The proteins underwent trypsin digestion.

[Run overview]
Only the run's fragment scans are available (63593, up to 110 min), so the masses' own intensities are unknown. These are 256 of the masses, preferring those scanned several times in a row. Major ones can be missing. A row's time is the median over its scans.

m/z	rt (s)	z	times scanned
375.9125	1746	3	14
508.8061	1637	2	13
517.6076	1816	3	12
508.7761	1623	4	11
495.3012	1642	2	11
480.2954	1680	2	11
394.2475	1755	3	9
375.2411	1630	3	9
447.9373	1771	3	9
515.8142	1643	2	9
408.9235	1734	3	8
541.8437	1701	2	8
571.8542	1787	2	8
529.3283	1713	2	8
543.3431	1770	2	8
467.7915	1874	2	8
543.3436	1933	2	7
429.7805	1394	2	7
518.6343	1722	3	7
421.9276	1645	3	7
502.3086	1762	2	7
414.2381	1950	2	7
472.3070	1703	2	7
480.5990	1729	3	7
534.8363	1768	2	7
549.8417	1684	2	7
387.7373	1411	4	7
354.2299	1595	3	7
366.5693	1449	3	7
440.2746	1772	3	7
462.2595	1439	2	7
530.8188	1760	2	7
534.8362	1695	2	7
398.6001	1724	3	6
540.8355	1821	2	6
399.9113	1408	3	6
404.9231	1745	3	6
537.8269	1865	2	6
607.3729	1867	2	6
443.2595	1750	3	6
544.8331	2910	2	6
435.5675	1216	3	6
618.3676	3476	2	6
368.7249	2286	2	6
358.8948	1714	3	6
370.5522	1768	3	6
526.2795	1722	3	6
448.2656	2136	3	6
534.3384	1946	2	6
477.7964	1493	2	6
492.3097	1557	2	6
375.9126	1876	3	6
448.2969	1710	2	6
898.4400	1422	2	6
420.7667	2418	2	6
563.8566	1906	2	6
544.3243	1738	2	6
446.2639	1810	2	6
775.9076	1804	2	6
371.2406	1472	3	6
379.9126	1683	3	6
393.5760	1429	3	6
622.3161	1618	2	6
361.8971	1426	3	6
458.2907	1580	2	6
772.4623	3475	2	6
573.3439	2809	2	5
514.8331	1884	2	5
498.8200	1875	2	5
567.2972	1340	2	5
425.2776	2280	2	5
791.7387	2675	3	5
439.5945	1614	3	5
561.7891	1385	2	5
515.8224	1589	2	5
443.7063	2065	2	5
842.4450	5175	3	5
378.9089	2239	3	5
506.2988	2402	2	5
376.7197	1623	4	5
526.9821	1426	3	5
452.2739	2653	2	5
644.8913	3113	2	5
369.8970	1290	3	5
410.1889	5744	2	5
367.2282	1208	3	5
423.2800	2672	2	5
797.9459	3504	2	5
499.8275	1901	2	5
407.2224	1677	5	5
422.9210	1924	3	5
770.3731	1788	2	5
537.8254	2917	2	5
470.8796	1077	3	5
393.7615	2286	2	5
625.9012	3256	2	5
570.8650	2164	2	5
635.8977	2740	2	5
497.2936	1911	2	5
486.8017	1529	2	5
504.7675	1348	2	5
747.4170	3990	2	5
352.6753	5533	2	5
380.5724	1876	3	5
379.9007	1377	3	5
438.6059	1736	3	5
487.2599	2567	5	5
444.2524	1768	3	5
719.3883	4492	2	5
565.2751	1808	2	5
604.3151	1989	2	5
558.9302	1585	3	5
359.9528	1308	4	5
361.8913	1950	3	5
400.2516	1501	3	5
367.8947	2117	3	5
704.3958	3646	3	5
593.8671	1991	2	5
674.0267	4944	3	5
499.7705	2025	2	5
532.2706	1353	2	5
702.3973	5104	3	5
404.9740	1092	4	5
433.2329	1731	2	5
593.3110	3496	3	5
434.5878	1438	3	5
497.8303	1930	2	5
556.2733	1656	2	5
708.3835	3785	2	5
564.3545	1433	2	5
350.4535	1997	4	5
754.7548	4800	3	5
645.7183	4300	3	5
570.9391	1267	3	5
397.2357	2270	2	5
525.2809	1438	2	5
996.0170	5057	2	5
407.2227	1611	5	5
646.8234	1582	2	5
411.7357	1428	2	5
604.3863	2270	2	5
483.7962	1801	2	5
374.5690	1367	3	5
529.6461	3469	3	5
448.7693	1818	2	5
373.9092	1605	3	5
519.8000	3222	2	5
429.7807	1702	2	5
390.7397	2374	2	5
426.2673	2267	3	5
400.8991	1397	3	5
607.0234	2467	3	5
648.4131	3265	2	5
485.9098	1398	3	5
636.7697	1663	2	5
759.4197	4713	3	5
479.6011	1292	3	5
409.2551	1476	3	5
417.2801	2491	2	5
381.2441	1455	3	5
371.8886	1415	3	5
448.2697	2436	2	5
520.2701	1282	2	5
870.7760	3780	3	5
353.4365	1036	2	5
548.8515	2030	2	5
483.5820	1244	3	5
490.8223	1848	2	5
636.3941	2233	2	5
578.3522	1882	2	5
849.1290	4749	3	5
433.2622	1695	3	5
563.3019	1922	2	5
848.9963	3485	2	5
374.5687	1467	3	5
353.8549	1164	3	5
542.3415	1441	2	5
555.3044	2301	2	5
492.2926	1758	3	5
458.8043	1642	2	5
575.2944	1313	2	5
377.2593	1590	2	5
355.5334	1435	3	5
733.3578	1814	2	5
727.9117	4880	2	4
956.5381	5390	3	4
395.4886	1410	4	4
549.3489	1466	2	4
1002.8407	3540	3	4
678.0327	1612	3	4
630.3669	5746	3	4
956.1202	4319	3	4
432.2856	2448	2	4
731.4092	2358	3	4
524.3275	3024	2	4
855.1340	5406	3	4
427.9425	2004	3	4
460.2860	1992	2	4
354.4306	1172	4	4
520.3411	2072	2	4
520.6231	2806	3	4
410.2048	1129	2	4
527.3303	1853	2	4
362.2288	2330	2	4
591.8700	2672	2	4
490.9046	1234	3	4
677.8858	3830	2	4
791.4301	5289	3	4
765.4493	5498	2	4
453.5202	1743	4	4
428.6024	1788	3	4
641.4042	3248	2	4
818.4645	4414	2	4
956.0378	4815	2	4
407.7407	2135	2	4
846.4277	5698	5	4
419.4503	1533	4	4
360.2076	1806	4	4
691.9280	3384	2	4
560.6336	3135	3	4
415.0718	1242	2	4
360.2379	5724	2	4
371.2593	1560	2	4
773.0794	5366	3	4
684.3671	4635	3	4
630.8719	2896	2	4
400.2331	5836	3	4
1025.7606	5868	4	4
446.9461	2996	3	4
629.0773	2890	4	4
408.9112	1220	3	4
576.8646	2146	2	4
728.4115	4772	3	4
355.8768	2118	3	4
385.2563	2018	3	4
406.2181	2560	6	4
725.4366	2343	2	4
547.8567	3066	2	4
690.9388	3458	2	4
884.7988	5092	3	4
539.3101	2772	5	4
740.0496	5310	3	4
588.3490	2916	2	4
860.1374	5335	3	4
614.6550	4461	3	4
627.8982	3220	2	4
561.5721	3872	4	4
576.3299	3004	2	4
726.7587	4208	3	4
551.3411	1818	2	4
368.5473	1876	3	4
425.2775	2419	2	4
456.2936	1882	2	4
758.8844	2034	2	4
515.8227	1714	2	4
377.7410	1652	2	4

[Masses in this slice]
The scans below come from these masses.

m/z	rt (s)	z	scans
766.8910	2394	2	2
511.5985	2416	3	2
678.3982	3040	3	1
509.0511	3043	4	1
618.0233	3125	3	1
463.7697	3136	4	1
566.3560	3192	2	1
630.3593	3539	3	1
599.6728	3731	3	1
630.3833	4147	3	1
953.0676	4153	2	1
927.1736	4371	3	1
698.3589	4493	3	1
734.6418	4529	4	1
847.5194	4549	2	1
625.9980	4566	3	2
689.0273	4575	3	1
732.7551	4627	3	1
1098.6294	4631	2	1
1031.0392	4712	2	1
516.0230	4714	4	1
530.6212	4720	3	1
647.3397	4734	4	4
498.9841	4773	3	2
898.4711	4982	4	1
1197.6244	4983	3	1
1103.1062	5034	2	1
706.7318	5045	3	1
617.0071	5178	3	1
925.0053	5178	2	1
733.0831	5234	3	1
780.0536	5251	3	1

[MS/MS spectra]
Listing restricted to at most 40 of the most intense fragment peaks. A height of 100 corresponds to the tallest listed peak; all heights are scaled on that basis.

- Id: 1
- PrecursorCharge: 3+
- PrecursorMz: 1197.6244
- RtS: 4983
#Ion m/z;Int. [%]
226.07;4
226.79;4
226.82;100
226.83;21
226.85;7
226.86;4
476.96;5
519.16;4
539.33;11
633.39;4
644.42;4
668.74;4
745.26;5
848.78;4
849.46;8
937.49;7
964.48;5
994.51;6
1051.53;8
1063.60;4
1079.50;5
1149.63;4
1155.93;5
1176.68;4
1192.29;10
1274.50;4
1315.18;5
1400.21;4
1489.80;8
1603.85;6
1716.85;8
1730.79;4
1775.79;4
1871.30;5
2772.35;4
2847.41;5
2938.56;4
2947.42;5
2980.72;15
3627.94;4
ID: [TMTpro]-SQLTDDDSQFK[TMTpro]NNPSELTIFYPAVPR, probability 90%
Labelled peaks: y5 (539.33); b3 (633.39); b5 (849.46); b11(2+) (937.49); b6 (964.48); b12(2+) (994.51); b13(2+) (1051.53); y9 (1063.60); b7 (1079.50); y10 (1176.68); b18(2+) (1315.18); y13 (1489.80); y14 (1603.85)

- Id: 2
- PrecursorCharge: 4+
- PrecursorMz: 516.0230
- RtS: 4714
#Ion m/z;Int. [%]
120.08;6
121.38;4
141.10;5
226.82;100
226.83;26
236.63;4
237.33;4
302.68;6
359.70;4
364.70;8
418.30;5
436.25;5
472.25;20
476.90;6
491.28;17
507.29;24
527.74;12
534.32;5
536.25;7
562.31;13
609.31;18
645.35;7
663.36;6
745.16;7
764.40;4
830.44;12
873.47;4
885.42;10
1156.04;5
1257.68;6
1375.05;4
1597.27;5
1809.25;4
ID: [TMTpro]-EGATTLLWFEHPAER, probability 99%
Labelled peaks: imm. F (120.08); y4(2+) (236.63); y4 (472.25); b2 (491.28); y8-NH3(2+) (527.74); a3 (534.32); y8(2+) (536.25); b3 (562.31); y5 (609.31); b4-H2O (645.35); b4 (663.36); b5 (764.40); y7 (885.42)

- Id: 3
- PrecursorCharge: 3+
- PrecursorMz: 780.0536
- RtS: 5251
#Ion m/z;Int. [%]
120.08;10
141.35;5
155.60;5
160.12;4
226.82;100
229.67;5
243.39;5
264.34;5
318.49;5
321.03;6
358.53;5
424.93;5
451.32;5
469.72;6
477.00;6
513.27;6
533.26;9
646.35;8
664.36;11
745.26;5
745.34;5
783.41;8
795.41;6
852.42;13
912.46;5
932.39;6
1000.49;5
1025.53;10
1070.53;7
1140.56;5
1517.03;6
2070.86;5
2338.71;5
ID: [TMTpro]-MLDMGFAQDIEHIAGETR, probability 99%
Labelled peaks: imm. F (120.08); y9(2+) (513.27); y5 (533.26); y6 (646.35); b3 (664.36); y7 (783.41); b4 (795.41); b5 (852.42); y8 (912.46); y9 (1025.53); b7 (1070.53); y10 (1140.56)

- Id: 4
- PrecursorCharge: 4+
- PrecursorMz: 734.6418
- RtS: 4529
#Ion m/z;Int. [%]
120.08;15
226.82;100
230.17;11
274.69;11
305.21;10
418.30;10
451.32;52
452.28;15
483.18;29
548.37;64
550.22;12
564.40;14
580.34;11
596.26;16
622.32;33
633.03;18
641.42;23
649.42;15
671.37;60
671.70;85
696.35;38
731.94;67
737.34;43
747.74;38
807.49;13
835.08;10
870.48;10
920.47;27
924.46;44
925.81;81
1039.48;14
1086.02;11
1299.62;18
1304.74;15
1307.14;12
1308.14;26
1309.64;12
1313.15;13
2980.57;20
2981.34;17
ID: [TMTpro]-FEDLDDRYDLRPSAW[Trp->Kynurenin]VTPK[TMTpro], probability 85% / something unlisted, probability 15%
Labelled peaks: imm. F (120.08); y2(2+) (274.69); cleaved tag (305.21); y1 (451.32); b1 (452.28); y2 (548.37); DDRY internal (550.22); y13(3+) (633.03); y3 (649.42); y14(3+) (671.37); y14(3+) M+1 (671.70); b3 (696.35); y10(2+) (731.94); b9(2+) (737.34); b12(2+) (920.47); b5 (924.46); b6 (1039.48); b15-NH3(2+) (1086.02)

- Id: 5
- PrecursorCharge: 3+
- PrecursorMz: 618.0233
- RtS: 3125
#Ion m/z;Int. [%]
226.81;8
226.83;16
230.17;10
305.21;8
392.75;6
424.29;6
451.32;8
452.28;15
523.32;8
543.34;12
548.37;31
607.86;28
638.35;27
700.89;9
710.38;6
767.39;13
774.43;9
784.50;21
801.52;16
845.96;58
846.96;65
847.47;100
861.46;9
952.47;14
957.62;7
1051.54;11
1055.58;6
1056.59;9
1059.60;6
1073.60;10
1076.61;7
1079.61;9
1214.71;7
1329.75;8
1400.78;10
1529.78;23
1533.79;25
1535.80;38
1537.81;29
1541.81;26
ID: [TMTpro]-FADEQGVPRPK[TMTpro], probability 99%
Labelled peaks: cleaved tag (305.21); y4-NH3(2+) (392.75); a1 (424.29); y1 (451.32); b1 (452.28); b2 (523.32); y7(2+) (543.34); y2 (548.37); y8(2+) (607.86); b3 (638.35); y10(2+) (700.89); b4 (767.39); y4-NH3 (784.50); y4 (801.52); b6 (952.47); y6 (957.62); b7 (1051.54); y8 (1214.71); y9 (1329.75); y10 (1400.78)

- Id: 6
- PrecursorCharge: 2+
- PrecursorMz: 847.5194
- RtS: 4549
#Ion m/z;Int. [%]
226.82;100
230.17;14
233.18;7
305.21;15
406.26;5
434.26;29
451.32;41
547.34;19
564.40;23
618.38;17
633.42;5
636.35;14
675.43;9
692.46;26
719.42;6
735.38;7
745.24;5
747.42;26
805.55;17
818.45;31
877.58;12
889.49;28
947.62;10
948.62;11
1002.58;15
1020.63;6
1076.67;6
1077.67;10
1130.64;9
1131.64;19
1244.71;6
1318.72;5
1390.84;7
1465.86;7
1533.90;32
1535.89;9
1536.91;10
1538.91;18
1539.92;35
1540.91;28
ID: [TMTpro]-ELAEAAIQLK[TMTpro], probability 99%
Labelled peaks: cleaved tag (305.21); a1 (406.26); b1 (434.26); y1 (451.32); b2 (547.34); y2 (564.40); b3 (618.38); y3-NH3 (675.43); y3 (692.46); a4 (719.42); b4 (747.42); y4 (805.55); b5 (818.45); b6 (889.49); y6 (947.62); y6 M+1 (948.62); b7 (1002.58); b8 (1130.64)

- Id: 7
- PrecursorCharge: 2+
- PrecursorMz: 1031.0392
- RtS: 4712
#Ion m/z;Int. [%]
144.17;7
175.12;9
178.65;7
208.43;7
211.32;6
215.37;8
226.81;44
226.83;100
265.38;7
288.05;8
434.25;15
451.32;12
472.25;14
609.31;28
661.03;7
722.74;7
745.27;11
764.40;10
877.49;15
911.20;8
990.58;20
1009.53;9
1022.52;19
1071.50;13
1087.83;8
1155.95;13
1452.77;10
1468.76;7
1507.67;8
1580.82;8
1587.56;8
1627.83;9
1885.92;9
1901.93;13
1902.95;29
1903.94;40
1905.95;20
The same neutral mass as scan 2, at another charge and at about the same time. Shared peaks include that scan's b5, y4 and y5.
ID: [TMTpro]-EGATTLLWFEHPAER, probability 99%
Labelled peaks: y1 (175.12); b1 (434.25); y4 (472.25); y5 (609.31); b5 (764.40); b6 (877.49); b7 (990.58); p-NH3(2+) (1022.52); y8 (1071.50); b10 (1452.77); y14 (1627.83)

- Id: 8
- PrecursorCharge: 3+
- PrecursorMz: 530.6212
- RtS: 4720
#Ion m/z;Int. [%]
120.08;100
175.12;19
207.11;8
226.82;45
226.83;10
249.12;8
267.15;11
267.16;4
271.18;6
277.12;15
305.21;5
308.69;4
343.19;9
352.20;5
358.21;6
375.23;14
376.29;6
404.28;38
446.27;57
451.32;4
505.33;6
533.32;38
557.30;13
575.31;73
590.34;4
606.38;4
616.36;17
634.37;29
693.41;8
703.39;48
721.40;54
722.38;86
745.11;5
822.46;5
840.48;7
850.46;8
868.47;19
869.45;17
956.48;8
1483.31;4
ID: [TMTpro]-VETSFFEASLR, probability 99%
Labelled peaks: imm. F (120.08); y1 (175.12); FE-CO internal (249.12); y2-NH3 (271.18); FE internal (277.12); cleaved tag (305.21); y3-NH3 (358.21); y3 (375.23); a1 (376.29); b1 (404.28); y4 (446.27); a2 (505.33); b2 (533.32); y5-H2O (557.30); y5 (575.31); a3 (606.38); b3-H2O (616.36); b3 (634.37); a4 (693.41); b4-H2O (703.39); b4 (721.40); y6 (722.38); a5 (840.48); b5-H2O (850.46); b5 (868.47); y7 (869.45); y8 (956.48)

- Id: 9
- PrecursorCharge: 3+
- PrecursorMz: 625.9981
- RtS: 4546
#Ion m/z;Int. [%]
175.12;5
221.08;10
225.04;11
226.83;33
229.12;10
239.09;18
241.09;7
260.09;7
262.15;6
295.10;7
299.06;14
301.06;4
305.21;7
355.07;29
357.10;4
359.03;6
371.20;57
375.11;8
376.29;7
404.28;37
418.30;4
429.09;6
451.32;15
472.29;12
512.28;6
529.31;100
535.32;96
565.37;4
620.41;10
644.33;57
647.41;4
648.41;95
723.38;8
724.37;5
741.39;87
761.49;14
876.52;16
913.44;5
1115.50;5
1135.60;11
ID: [TMTpro]-VMILDSGDPN[Deamidated]GPLSR, probability 99%
Labelled peaks: y1 (175.12); LD internal (229.12); DSG internal (260.09); y2 (262.15); cleaved tag (305.21); y7(2+) (371.20); DSGD internal (375.11); a1 (376.29); b1 (404.28); y4 (472.29); y5-NH3 (512.28); y5 (529.31); b2 (535.32); a3 (620.41); y6 (644.33); b3 (648.41); y7-H2O (723.38); y7 (741.39); b4 (761.49); b5 (876.52); y9 (913.44); y11 (1115.50); b8 (1135.60)

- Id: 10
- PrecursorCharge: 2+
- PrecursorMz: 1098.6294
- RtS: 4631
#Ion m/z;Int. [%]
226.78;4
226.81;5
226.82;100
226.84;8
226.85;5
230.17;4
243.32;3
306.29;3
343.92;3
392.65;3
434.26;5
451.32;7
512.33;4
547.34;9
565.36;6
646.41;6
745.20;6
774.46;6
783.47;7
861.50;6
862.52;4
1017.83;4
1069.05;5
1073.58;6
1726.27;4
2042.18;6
ID: [TMTpro]-ELVQSPDVQIAFNK[TMTpro], probability 99%
Labelled peaks: b1 (434.26); y1 (451.32); b2 (547.34); y2 (565.36); b3 (646.41); b4 (774.46); y4 (783.47); b5 (861.50); b7 (1073.58)

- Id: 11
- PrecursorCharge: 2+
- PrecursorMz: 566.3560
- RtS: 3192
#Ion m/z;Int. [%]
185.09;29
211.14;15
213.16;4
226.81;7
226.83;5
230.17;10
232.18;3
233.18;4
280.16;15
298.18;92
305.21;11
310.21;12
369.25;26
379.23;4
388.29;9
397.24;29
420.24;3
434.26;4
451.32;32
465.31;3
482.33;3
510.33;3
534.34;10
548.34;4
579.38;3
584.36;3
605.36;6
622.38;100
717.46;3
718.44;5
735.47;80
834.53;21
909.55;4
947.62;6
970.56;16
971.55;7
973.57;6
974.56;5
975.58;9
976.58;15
ID: SPLVLGNK[TMTpro], probability 99%
Labelled peaks: b2 (185.09); PL internal (211.14); LV internal (213.16); b3-H2O (280.16); b3 (298.18); cleaved tag (305.21); PLV internal (310.21); a4 (369.25); b4-H2O (379.23); b4 (397.24); y1 (451.32); a5 (482.33); b5 (510.33); y2-NH3 (548.34); y3-NH3 (605.36); y3 (622.38); y4-H2O (717.46); y4-NH3 (718.44); y4 (735.47); y5 (834.53); y6 (947.62)

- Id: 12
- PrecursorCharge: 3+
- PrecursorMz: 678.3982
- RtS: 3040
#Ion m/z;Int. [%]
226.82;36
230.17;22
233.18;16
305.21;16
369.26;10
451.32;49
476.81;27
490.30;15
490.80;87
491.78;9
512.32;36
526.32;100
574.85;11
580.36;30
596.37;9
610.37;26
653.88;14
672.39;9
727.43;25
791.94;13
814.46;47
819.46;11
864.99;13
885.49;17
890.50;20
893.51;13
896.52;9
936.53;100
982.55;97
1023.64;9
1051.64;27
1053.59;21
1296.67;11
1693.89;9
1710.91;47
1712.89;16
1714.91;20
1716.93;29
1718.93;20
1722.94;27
ID: [TMTpro]-K[TMTpro]NEAPASFEK[TMTpro], probability 99%
Labelled peaks: cleaved tag (305.21); b1(2+) (369.26); y1 (451.32); b3(2+) (490.80); y6(2+) (491.78); b4(2+) (526.32); b5(2+) (574.85); y2 (580.36); b6(2+) (610.37); b7(2+) (653.88); p-H2O(3+) (672.39); y3 (727.43); b9(2+) (791.94); y4 (814.46); y5 (885.49); y6 (982.55); a4 (1023.64); b4 (1051.64); y7 (1053.59); y9 (1296.67)

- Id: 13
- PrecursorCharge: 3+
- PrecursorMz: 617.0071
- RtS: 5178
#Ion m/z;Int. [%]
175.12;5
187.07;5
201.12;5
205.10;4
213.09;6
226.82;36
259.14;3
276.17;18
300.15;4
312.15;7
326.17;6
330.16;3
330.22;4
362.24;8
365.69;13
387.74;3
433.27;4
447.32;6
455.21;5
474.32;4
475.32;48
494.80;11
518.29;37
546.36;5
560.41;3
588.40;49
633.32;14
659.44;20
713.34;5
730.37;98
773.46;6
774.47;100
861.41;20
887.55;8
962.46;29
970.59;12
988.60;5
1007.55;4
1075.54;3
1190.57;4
ID: [TMTpro]-GLIADITMPDLETR, probability 99%
Labelled peaks: y1 (175.12); AD internal (187.07); PD internal (213.09); y2-NH3 (259.14); y2 (276.17); IAD internal (300.15); DIT-H2O internal (312.15); PDL internal (326.17); DIT internal (330.16); b1 (362.24); y6(2+) (365.69); a2 (447.32); PDLE internal (455.21); b2 (475.32); y4 (518.29); a3 (560.41); b3 (588.40); y5 (633.32); b4 (659.44); y6-NH3 (713.34); y6 (730.37); b5 (774.47); y7 (861.41); b6 (887.55); y8 (962.46); b7-H2O (970.59); b7 (988.60); y9 (1075.54); y10 (1190.57)

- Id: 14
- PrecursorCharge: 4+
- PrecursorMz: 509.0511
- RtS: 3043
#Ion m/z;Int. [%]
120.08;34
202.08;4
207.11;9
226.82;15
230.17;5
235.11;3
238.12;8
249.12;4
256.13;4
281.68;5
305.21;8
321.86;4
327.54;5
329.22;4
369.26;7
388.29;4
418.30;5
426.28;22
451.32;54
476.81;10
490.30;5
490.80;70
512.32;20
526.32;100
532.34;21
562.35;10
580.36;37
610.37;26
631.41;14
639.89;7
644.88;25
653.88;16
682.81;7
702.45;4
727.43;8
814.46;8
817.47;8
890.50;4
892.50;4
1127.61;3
The same neutral mass as scan 12, in a different charge state and at about the same time. Recurring here: scan 12's b3(2+), b4(2+), b6(2+), b7(2+), y1, y2, y3 and y4.
ID: [TMTpro]-K[TMTpro]NEAPASFEK[TMTpro], probability 99%
Labelled peaks: imm. F (120.08); SF-CO internal (207.11); SF internal (235.11); PAS-H2O internal (238.12); PAS internal (256.13); y2-H2O(2+) (281.68); cleaved tag (305.21); b1(2+) (369.26); b2(2+) (426.28); y1 (451.32); b3(2+) (490.80); b4(2+) (526.32); y2-H2O (562.35); y2 (580.36); b6(2+) (610.37); b7-H2O(2+) (644.88); b7(2+) (653.88); y3 (727.43); y4 (814.46)

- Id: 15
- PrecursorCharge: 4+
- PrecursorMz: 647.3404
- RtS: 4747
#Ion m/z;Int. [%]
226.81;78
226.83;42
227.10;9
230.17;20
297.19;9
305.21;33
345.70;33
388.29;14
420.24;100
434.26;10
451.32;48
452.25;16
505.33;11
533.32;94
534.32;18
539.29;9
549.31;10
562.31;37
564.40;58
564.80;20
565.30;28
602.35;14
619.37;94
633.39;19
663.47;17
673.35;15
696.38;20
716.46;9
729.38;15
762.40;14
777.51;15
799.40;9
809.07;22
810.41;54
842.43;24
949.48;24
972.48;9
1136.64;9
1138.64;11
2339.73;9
ID: [TMTpro]-RNDVNPEITDRFEFFIGGR, probability 90%
Labelled peaks: cleaved tag (305.21); b3(2+) (345.70); b5(2+) (452.25); y5 (549.31); y9(2+) (564.80); b7(2+) (565.30); b3-NH3 (673.35); y6 (696.38); y12(2+) (729.38); b11-NH3(2+) (799.40); y14(2+) (842.43); y8 (972.48)

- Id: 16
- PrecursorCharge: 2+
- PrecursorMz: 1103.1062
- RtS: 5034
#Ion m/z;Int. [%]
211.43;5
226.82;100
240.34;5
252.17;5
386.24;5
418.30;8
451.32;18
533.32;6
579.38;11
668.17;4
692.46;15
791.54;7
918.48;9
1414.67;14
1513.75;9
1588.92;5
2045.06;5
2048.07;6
ID: [TMTpro]-IDDNGVFAYDVLQK[TMTpro], probability 99%
Labelled peaks: b1 (418.30); y1 (451.32); b2 (533.32); y2 (579.38); y3 (692.46); y4 (791.54); b6 (918.48); b10 (1414.67); b11 (1513.75)

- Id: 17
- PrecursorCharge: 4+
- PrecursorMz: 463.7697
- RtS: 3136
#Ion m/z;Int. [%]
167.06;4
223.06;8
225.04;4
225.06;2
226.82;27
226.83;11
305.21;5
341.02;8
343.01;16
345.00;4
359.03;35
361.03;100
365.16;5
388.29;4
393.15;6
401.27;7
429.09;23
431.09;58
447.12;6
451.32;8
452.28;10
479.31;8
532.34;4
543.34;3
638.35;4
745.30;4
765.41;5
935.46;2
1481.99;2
The same neutral mass as scan 5, at another charge and at about the same time. The peaks in common include scan 5's b1, b3, y1 and y7(2+).
ID: [TMTpro]-FADEQGVPRPK[TMTpro], probability 90%
Labelled peaks: cleaved tag (305.21); y4(2+) (401.27); y1 (451.32); b1 (452.28); y6(2+) (479.31); y7(2+) (543.34); b3 (638.35)

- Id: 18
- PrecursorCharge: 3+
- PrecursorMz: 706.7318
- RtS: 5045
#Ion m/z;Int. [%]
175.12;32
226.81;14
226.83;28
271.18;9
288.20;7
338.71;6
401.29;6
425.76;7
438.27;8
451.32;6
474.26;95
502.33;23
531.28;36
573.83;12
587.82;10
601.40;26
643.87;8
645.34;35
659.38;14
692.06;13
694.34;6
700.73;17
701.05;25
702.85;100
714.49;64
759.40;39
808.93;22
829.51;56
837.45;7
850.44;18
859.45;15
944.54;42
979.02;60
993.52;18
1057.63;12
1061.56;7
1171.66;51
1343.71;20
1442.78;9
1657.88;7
ID: [TMTpro]-RNTVGDNLDDLVTILR, probability 99%
Labelled peaks: y1 (175.12); y2-NH3 (271.18); y2 (288.20); b3(2+) (338.71); y3 (401.29); b6(2+) (474.26); y4 (502.33); b7(2+) (531.28); b8(2+) (587.82); y5 (601.40); b9(2+) (645.34); b3-NH3 (659.38); b10-NH3(2+) (694.34); p-H2O(3+) (700.73); p-NH3(3+) (701.05); b10(2+) (702.85); y6 (714.49); b11(2+) (759.40); b12(2+) (808.93); y7 (829.51); b13-H2O(2+) (850.44); b13(2+) (859.45); y8 (944.54); y9 (1057.63); b7 (1061.56); y10 (1171.66); y12 (1343.71); y13 (1442.78); y15 (1657.88)

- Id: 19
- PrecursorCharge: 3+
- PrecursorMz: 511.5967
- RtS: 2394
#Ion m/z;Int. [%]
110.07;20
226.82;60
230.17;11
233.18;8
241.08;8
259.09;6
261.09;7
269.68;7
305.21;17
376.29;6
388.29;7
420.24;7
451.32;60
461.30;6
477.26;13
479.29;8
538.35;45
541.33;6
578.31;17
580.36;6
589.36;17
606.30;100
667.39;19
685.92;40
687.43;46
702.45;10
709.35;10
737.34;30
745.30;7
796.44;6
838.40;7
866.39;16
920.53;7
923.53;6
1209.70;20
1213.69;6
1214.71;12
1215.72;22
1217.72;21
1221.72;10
ID: [TMTpro]-DGEMEESK[TMTpro], probability 99%
Labelled peaks: EE-H2O internal (241.08); EE internal (259.09); EM internal (261.09); y2(2+) (269.68); cleaved tag (305.21); b1 (420.24); y1 (451.32); b2 (477.26); y2 (538.35); a3 (578.31); b3 (606.30); y3 (667.39); a4 (709.35); b4 (737.34); y4 (796.44); a5 (838.40); b5 (866.39)

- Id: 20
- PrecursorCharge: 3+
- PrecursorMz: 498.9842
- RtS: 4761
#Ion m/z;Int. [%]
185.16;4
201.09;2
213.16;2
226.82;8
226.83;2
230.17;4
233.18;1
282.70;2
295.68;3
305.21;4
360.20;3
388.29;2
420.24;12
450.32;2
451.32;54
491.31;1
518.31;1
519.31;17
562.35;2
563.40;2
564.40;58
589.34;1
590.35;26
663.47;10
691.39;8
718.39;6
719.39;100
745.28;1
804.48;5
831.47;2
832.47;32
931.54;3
ID: [TMTpro]-DVAELVLK[TMTpro], probability 99%
Labelled peaks: LV-CO internal (185.16); AE internal (201.09); LV internal (213.16); y2(2+) (282.70); cleaved tag (305.21); b1 (420.24); y1 (451.32); a2 (491.31); b2 (519.31); a3 (562.35); y2 (564.40); b3 (590.35); y3 (663.47); a4 (691.39); b4 (719.39); a5 (804.48); b5 (832.47); b6 (931.54)

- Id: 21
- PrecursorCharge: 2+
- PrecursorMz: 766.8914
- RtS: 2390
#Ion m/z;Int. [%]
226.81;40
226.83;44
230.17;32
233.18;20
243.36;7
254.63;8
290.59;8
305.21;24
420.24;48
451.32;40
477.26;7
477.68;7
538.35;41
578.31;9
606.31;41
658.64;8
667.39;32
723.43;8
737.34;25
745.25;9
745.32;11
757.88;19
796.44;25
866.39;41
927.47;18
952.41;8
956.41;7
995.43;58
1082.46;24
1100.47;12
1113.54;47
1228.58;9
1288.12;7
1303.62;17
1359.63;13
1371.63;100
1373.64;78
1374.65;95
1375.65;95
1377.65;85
Same neutral mass as scan 19, at another charge and at about the same time. Shared peaks include that scan's b2, b3, b4, b5, y1, y2, y3 and y4.
ID: [TMTpro]-DGEMEESK[TMTpro], probability 99%
Labelled peaks: cleaved tag (305.21); b1 (420.24); y1 (451.32); b2 (477.26); y2 (538.35); a3 (578.31); b3 (606.31); y3 (667.39); b4 (737.34); p-H2O(2+) (757.88); y4 (796.44); b5 (866.39); y5 (927.47); b6 (995.43); b7 (1082.46); y7 (1113.54)

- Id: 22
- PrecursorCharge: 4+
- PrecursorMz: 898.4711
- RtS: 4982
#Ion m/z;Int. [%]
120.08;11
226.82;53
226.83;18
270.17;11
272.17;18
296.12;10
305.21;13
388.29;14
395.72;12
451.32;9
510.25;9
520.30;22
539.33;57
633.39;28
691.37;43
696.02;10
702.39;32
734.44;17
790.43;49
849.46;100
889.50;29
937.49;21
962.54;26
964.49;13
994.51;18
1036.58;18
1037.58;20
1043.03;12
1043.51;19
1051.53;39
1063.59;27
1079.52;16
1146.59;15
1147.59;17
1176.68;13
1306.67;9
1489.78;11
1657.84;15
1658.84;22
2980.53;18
The same neutral mass as scan 1, in a different charge state and at about the same time. Recurring here: that scan's b6, b7, b11(2+), b12(2+), b13(2+), y5, y9 and y10.
ID: [TMTpro]-SQLTDDDSQFK[TMTpro]NNPSELTIFYPAVPR, probability 99%
Labelled peaks: imm. F (120.08); y5(2+) (270.17); y2 (272.17); cleaved tag (305.21); b2 (520.30); y5 (539.33); b3 (633.39); y6 (702.39); b4 (734.44); b5 (849.46); b11(2+) (937.49); y8 (962.54); b6 (964.49); b12(2+) (994.51); b13-NH3(2+) (1043.03); b13(2+) (1051.53); y9 (1063.59); b7 (1079.52); y10 (1176.68)

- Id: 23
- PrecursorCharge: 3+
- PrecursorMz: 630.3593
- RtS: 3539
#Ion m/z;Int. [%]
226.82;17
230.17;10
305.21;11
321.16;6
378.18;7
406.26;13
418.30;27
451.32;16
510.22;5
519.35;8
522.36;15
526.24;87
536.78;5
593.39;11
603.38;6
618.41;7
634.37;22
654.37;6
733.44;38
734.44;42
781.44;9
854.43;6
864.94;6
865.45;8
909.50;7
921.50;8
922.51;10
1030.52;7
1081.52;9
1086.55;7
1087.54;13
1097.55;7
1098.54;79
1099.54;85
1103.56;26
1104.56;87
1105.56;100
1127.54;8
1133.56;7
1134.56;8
ID: [TMTpro]-ISEFQASQTAAK[TMTpro], probability 90%
Labelled peaks: cleaved tag (305.21); b1 (418.30); y1 (451.32); y2 (522.36); y3 (593.39); b3 (634.37); b4 (781.44); b5 (909.50)
Probable co-eluting peptide: [TMTpro]-TIVDMGYR/2 at m/z 629.84, with b2 (519.35); y4 (526.24); b3 (618.41); b4 (733.44); b6 (921.50)

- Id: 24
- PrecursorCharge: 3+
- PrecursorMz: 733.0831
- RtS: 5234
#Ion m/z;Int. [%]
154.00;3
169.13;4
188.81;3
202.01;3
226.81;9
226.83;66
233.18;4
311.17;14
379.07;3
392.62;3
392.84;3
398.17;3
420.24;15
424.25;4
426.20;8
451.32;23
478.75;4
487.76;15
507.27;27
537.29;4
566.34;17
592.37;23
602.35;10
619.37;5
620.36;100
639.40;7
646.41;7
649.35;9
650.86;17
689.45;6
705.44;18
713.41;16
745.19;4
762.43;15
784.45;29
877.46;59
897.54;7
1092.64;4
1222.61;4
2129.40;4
Compared with scan 10, this peptide measures about 0.98 Da heavier. Recurring here: scan 10's b3 and y1. Shifted by that mass: scan 10's y2 to 566.34, y4 to 784.45.
ID: [TMTpro]-ELVQSPDVQIAFN[Deamidated]K[TMTpro], probability 99%
Labelled peaks: y1 (451.32); y2 (566.34); b3 (646.41); y3 (713.41); y4 (784.45); y5 (897.54)

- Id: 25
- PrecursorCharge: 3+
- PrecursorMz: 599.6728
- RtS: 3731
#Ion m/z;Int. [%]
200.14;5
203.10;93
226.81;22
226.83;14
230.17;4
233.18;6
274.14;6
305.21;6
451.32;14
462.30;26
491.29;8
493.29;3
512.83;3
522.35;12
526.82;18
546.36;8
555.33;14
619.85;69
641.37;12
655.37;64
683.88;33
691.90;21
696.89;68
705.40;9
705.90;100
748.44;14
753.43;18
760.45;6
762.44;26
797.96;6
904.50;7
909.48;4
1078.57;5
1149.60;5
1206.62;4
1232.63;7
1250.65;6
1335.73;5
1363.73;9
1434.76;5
ID: [TMTpro]-WK[TMTpro]EGEATLAPS, probability 99%
Labelled peaks: y2 (203.10); y3 (274.14); cleaved tag (305.21); b2(2+) (462.30); b1 (491.29); b3(2+) (526.82); b4(2+) (555.33); b5(2+) (619.85); b6(2+) (655.37); b7-H2O(2+) (696.89); b7(2+) (705.90); b8-H2O(2+) (753.43); b8(2+) (762.44); b9(2+) (797.96)

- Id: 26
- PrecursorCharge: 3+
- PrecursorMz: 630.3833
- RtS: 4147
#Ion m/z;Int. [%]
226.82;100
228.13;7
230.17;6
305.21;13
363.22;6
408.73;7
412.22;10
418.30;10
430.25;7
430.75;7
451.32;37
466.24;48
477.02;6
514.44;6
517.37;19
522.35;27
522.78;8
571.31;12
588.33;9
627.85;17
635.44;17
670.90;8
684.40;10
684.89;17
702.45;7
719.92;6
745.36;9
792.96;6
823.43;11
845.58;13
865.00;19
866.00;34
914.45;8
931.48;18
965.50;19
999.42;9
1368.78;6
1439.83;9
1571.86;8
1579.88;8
ID: [TMTpro]-ERPEDIPLLAK[TMTpro], probability 99%
Labelled peaks: cleaved tag (305.21); b4(2+) (408.73); y1 (451.32); b5(2+) (466.24); y2 (522.35); b6(2+) (522.78); b7(2+) (571.31); b8(2+) (627.85); y3 (635.44); b9(2+) (684.40); b10(2+) (719.92); y5 (845.58); b5-NH3 (914.45); b5 (931.48)

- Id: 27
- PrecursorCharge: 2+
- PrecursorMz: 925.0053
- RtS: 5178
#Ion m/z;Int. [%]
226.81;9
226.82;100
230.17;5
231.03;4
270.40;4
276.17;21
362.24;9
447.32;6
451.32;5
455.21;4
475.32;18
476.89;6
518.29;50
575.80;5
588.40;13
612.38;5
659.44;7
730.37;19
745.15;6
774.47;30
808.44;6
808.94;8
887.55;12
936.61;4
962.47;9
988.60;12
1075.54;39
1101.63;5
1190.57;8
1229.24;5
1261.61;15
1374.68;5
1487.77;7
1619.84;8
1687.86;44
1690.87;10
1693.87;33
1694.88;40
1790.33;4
The same neutral mass as scan 13, in a different charge state and at about the same time. Recurring here: scan 13's b6, b7, y2, y4, y6, y8, y9 and y10.
ID: [TMTpro]-GLIADITMPDLETR, probability 99%
Labelled peaks: y2 (276.17); b1 (362.24); a2 (447.32); PDLE internal (455.21); b2 (475.32); y4 (518.29); b3 (588.40); b4 (659.44); y6 (730.37); b5 (774.47); b6 (887.55); y8 (962.47); b7 (988.60); y9 (1075.54); b8-H2O (1101.63); y10 (1190.57); y11 (1261.61); y12 (1374.68); y13 (1487.77)

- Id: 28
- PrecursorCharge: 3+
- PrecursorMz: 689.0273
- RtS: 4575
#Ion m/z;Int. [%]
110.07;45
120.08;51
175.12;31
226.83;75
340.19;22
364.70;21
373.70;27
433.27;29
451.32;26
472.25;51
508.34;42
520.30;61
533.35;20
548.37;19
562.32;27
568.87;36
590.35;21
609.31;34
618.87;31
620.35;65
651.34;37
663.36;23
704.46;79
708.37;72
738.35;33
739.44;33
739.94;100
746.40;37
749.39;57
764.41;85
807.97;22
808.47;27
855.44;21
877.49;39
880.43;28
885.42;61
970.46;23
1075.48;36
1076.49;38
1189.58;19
Compared with scan 7, this peptide measures about 4.00 Da heavier. Shared peaks include scan 7's b5, b6, y1, y4 and y5.
ID: [TMTpro]-EGATTLLW[Trp->Kynurenin]FEHPAER, probability 90%
Labelled peaks: imm. H (110.07); imm. F (120.08); y1 (175.12); y4 (472.25); b3 (562.32); y5 (609.31); b4 (663.36); y6 (738.35); b5-H2O (746.40); b5 (764.41); b6 (877.49); y7 (885.42)

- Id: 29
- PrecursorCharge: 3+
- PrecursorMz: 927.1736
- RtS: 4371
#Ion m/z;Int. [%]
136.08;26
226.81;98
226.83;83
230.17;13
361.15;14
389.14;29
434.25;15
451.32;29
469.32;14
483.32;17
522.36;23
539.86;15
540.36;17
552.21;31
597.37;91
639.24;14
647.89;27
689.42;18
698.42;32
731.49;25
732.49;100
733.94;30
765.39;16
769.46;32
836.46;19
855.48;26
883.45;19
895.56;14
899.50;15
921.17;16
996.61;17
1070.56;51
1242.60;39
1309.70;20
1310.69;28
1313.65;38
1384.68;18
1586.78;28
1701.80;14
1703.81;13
ID: [TMTpro]-EK[TMTpro]VIDTTAAGDSFSAGYLAVR, probability 99%
Labelled peaks: imm. Y (136.08); b1 (434.25); b3(2+) (483.32); b4(2+) (539.86); b4(2+) M+1 (540.36); b5(2+) (597.37); b6(2+) (647.89); b7-H2O(2+) (689.42); b7(2+) (698.42); b8(2+) (733.94); b9(2+) (769.46); y8 (836.46); b11(2+) (855.48); p-H2O(3+) (921.17); y10 (1070.56); y12 (1242.60); y13 (1313.65); y14 (1384.68); y16 (1586.78); y17 (1701.80)

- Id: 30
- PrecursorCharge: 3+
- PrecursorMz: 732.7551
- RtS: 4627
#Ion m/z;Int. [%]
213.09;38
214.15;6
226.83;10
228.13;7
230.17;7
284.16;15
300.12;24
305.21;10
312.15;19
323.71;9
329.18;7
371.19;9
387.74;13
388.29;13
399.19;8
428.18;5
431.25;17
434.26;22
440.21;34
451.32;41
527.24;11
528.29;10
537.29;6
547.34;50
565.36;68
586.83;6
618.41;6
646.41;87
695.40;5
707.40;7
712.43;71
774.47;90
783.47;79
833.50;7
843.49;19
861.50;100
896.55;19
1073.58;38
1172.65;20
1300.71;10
The same neutral mass as scan 10, in a different charge state and at about the same time. The peaks in common include scan 10's b2, b3, b4, b5, b7, y1, y2 and y4.
ID: [TMTpro]-ELVQSPDVQIAFNK[TMTpro], probability 99%
Labelled peaks: PD internal (213.09); VQ internal (228.13); SPD internal (300.12); cleaved tag (305.21); PDV internal (312.15); SPDV internal (399.19); QSPD internal (428.18); b1 (434.26); PDVQ internal (440.21); y1 (451.32); b2 (547.34); y2 (565.36); a3 (618.41); b3 (646.41); y3-NH3 (695.40); y3 (712.43); b4 (774.47); y4 (783.47); a5 (833.50); b5-H2O (843.49); b5 (861.50); y5 (896.55); b7 (1073.58); b8 (1172.65); b9 (1300.71)

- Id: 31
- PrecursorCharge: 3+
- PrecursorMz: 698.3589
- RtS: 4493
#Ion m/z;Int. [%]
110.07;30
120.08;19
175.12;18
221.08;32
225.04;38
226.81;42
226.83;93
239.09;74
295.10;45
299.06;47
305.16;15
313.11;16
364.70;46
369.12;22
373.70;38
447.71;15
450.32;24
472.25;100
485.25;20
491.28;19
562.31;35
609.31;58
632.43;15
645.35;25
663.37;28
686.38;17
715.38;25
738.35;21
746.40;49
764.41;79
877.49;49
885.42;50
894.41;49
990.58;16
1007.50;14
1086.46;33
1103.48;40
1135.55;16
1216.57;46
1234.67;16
Relative to scan 7, this peptide measures about 31.99 Da heavier. Shared peaks include that scan's b5, b6, b7, y1, y4 and y5. Shifted by that mass: that scan's y8 to 1103.48.
ID: [TMTpro]-EGATTLLW[Dioxidation]FEHPAER, probability 90%
Labelled peaks: imm. H (110.07); imm. F (120.08); y1 (175.12); y5(2+) (305.16); y4 (472.25); b2 (491.28); b3 (562.31); y5 (609.31); b4-H2O (645.35); b4 (663.37); y6 (738.35); b5-H2O (746.40); b5 (764.41); b6 (877.49); y7 (885.42); b7 (990.58); y8-NH3 (1086.46); y8 (1103.48); y9 (1216.57)

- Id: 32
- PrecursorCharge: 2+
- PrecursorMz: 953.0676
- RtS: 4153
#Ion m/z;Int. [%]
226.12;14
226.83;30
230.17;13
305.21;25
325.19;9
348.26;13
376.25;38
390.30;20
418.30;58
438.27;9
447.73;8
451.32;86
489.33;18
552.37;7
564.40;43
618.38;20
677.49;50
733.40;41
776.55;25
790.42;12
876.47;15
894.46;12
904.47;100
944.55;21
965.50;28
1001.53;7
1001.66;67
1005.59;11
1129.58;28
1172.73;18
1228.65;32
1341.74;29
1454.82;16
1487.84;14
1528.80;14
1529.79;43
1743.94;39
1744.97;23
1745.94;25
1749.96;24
ID: [TMTpro]-IAEDGNPQVLIK[TMTpro], probability 99%
Labelled peaks: PQ internal (226.12); cleaved tag (305.21); PQV internal (325.19); a1 (390.30); b1 (418.30); PQVL internal (438.27); y1 (451.32); b2 (489.33); y2 (564.40); b3 (618.38); y3 (677.49); b4 (733.40); y4 (776.55); b5 (790.42); a6 (876.47); b6 (904.47); p-NH3(2+) (944.55); y6 (1001.66); b8 (1129.58); y8 (1172.73); b9 (1228.65); b10 (1341.74); b11 (1454.82); y11 (1487.84)

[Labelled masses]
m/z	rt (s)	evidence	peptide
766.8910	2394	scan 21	[TMTpro]-DGEMEESK[TMTpro]
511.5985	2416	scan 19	[TMTpro]-DGEMEESK[TMTpro]
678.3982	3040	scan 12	[TMTpro]-K[TMTpro]NEAPASFEK[TMTpro]
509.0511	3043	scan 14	[TMTpro]-K[TMTpro]NEAPASFEK[TMTpro]
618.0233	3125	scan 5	[TMTpro]-FADEQGVPRPK[TMTpro]
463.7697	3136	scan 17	[TMTpro]-FADEQGVPRPK[TMTpro]
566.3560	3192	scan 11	SPLVLGNK[TMTpro]
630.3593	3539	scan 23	[TMTpro]-ISEFQASQTAAK[TMTpro]
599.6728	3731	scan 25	[TMTpro]-WK[TMTpro]EGEATLAPS
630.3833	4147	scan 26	[TMTpro]-ERPEDIPLLAK[TMTpro]
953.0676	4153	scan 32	[TMTpro]-IAEDGNPQVLIK[TMTpro]
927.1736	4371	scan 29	[TMTpro]-EK[TMTpro]VIDTTAAGDSFSAGYLAVR
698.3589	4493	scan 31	[TMTpro]-EGATTLLW[Dioxidation]FEHPAER
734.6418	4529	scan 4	[TMTpro]-FEDLDDRYDLRPSAW[Trp->Kynurenin]VTPK[TMTpro]
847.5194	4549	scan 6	[TMTpro]-ELAEAAIQLK[TMTpro]
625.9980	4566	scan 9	[TMTpro]-VMILDSGDPN[Deamidated]GPLSR
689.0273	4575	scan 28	[TMTpro]-EGATTLLW[Trp->Kynurenin]FEHPAER
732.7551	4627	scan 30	[TMTpro]-ELVQSPDVQIAFNK[TMTpro]
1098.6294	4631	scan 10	[TMTpro]-ELVQSPDVQIAFNK[TMTpro]
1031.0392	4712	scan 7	[TMTpro]-EGATTLLWFEHPAER
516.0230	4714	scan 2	[TMTpro]-EGATTLLWFEHPAER
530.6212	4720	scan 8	[TMTpro]-VETSFFEASLR
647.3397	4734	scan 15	[TMTpro]-RNDVNPEITDRFEFFIGGR
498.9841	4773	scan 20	[TMTpro]-DVAELVLK[TMTpro]
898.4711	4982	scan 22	[TMTpro]-SQLTDDDSQFK[TMTpro]NNPSELTIFYPAVPR
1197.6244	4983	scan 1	[TMTpro]-SQLTDDDSQFK[TMTpro]NNPSELTIFYPAVPR
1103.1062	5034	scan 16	[TMTpro]-IDDNGVFAYDVLQK[TMTpro]
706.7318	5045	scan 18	[TMTpro]-RNTVGDNLDDLVTILR
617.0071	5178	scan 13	[TMTpro]-GLIADITMPDLETR
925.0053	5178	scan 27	[TMTpro]-GLIADITMPDLETR
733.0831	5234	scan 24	[TMTpro]-ELVQSPDVQIAFN[Deamidated]K[TMTpro]
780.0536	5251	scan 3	[TMTpro]-MLDMGFAQDIEHIAGETR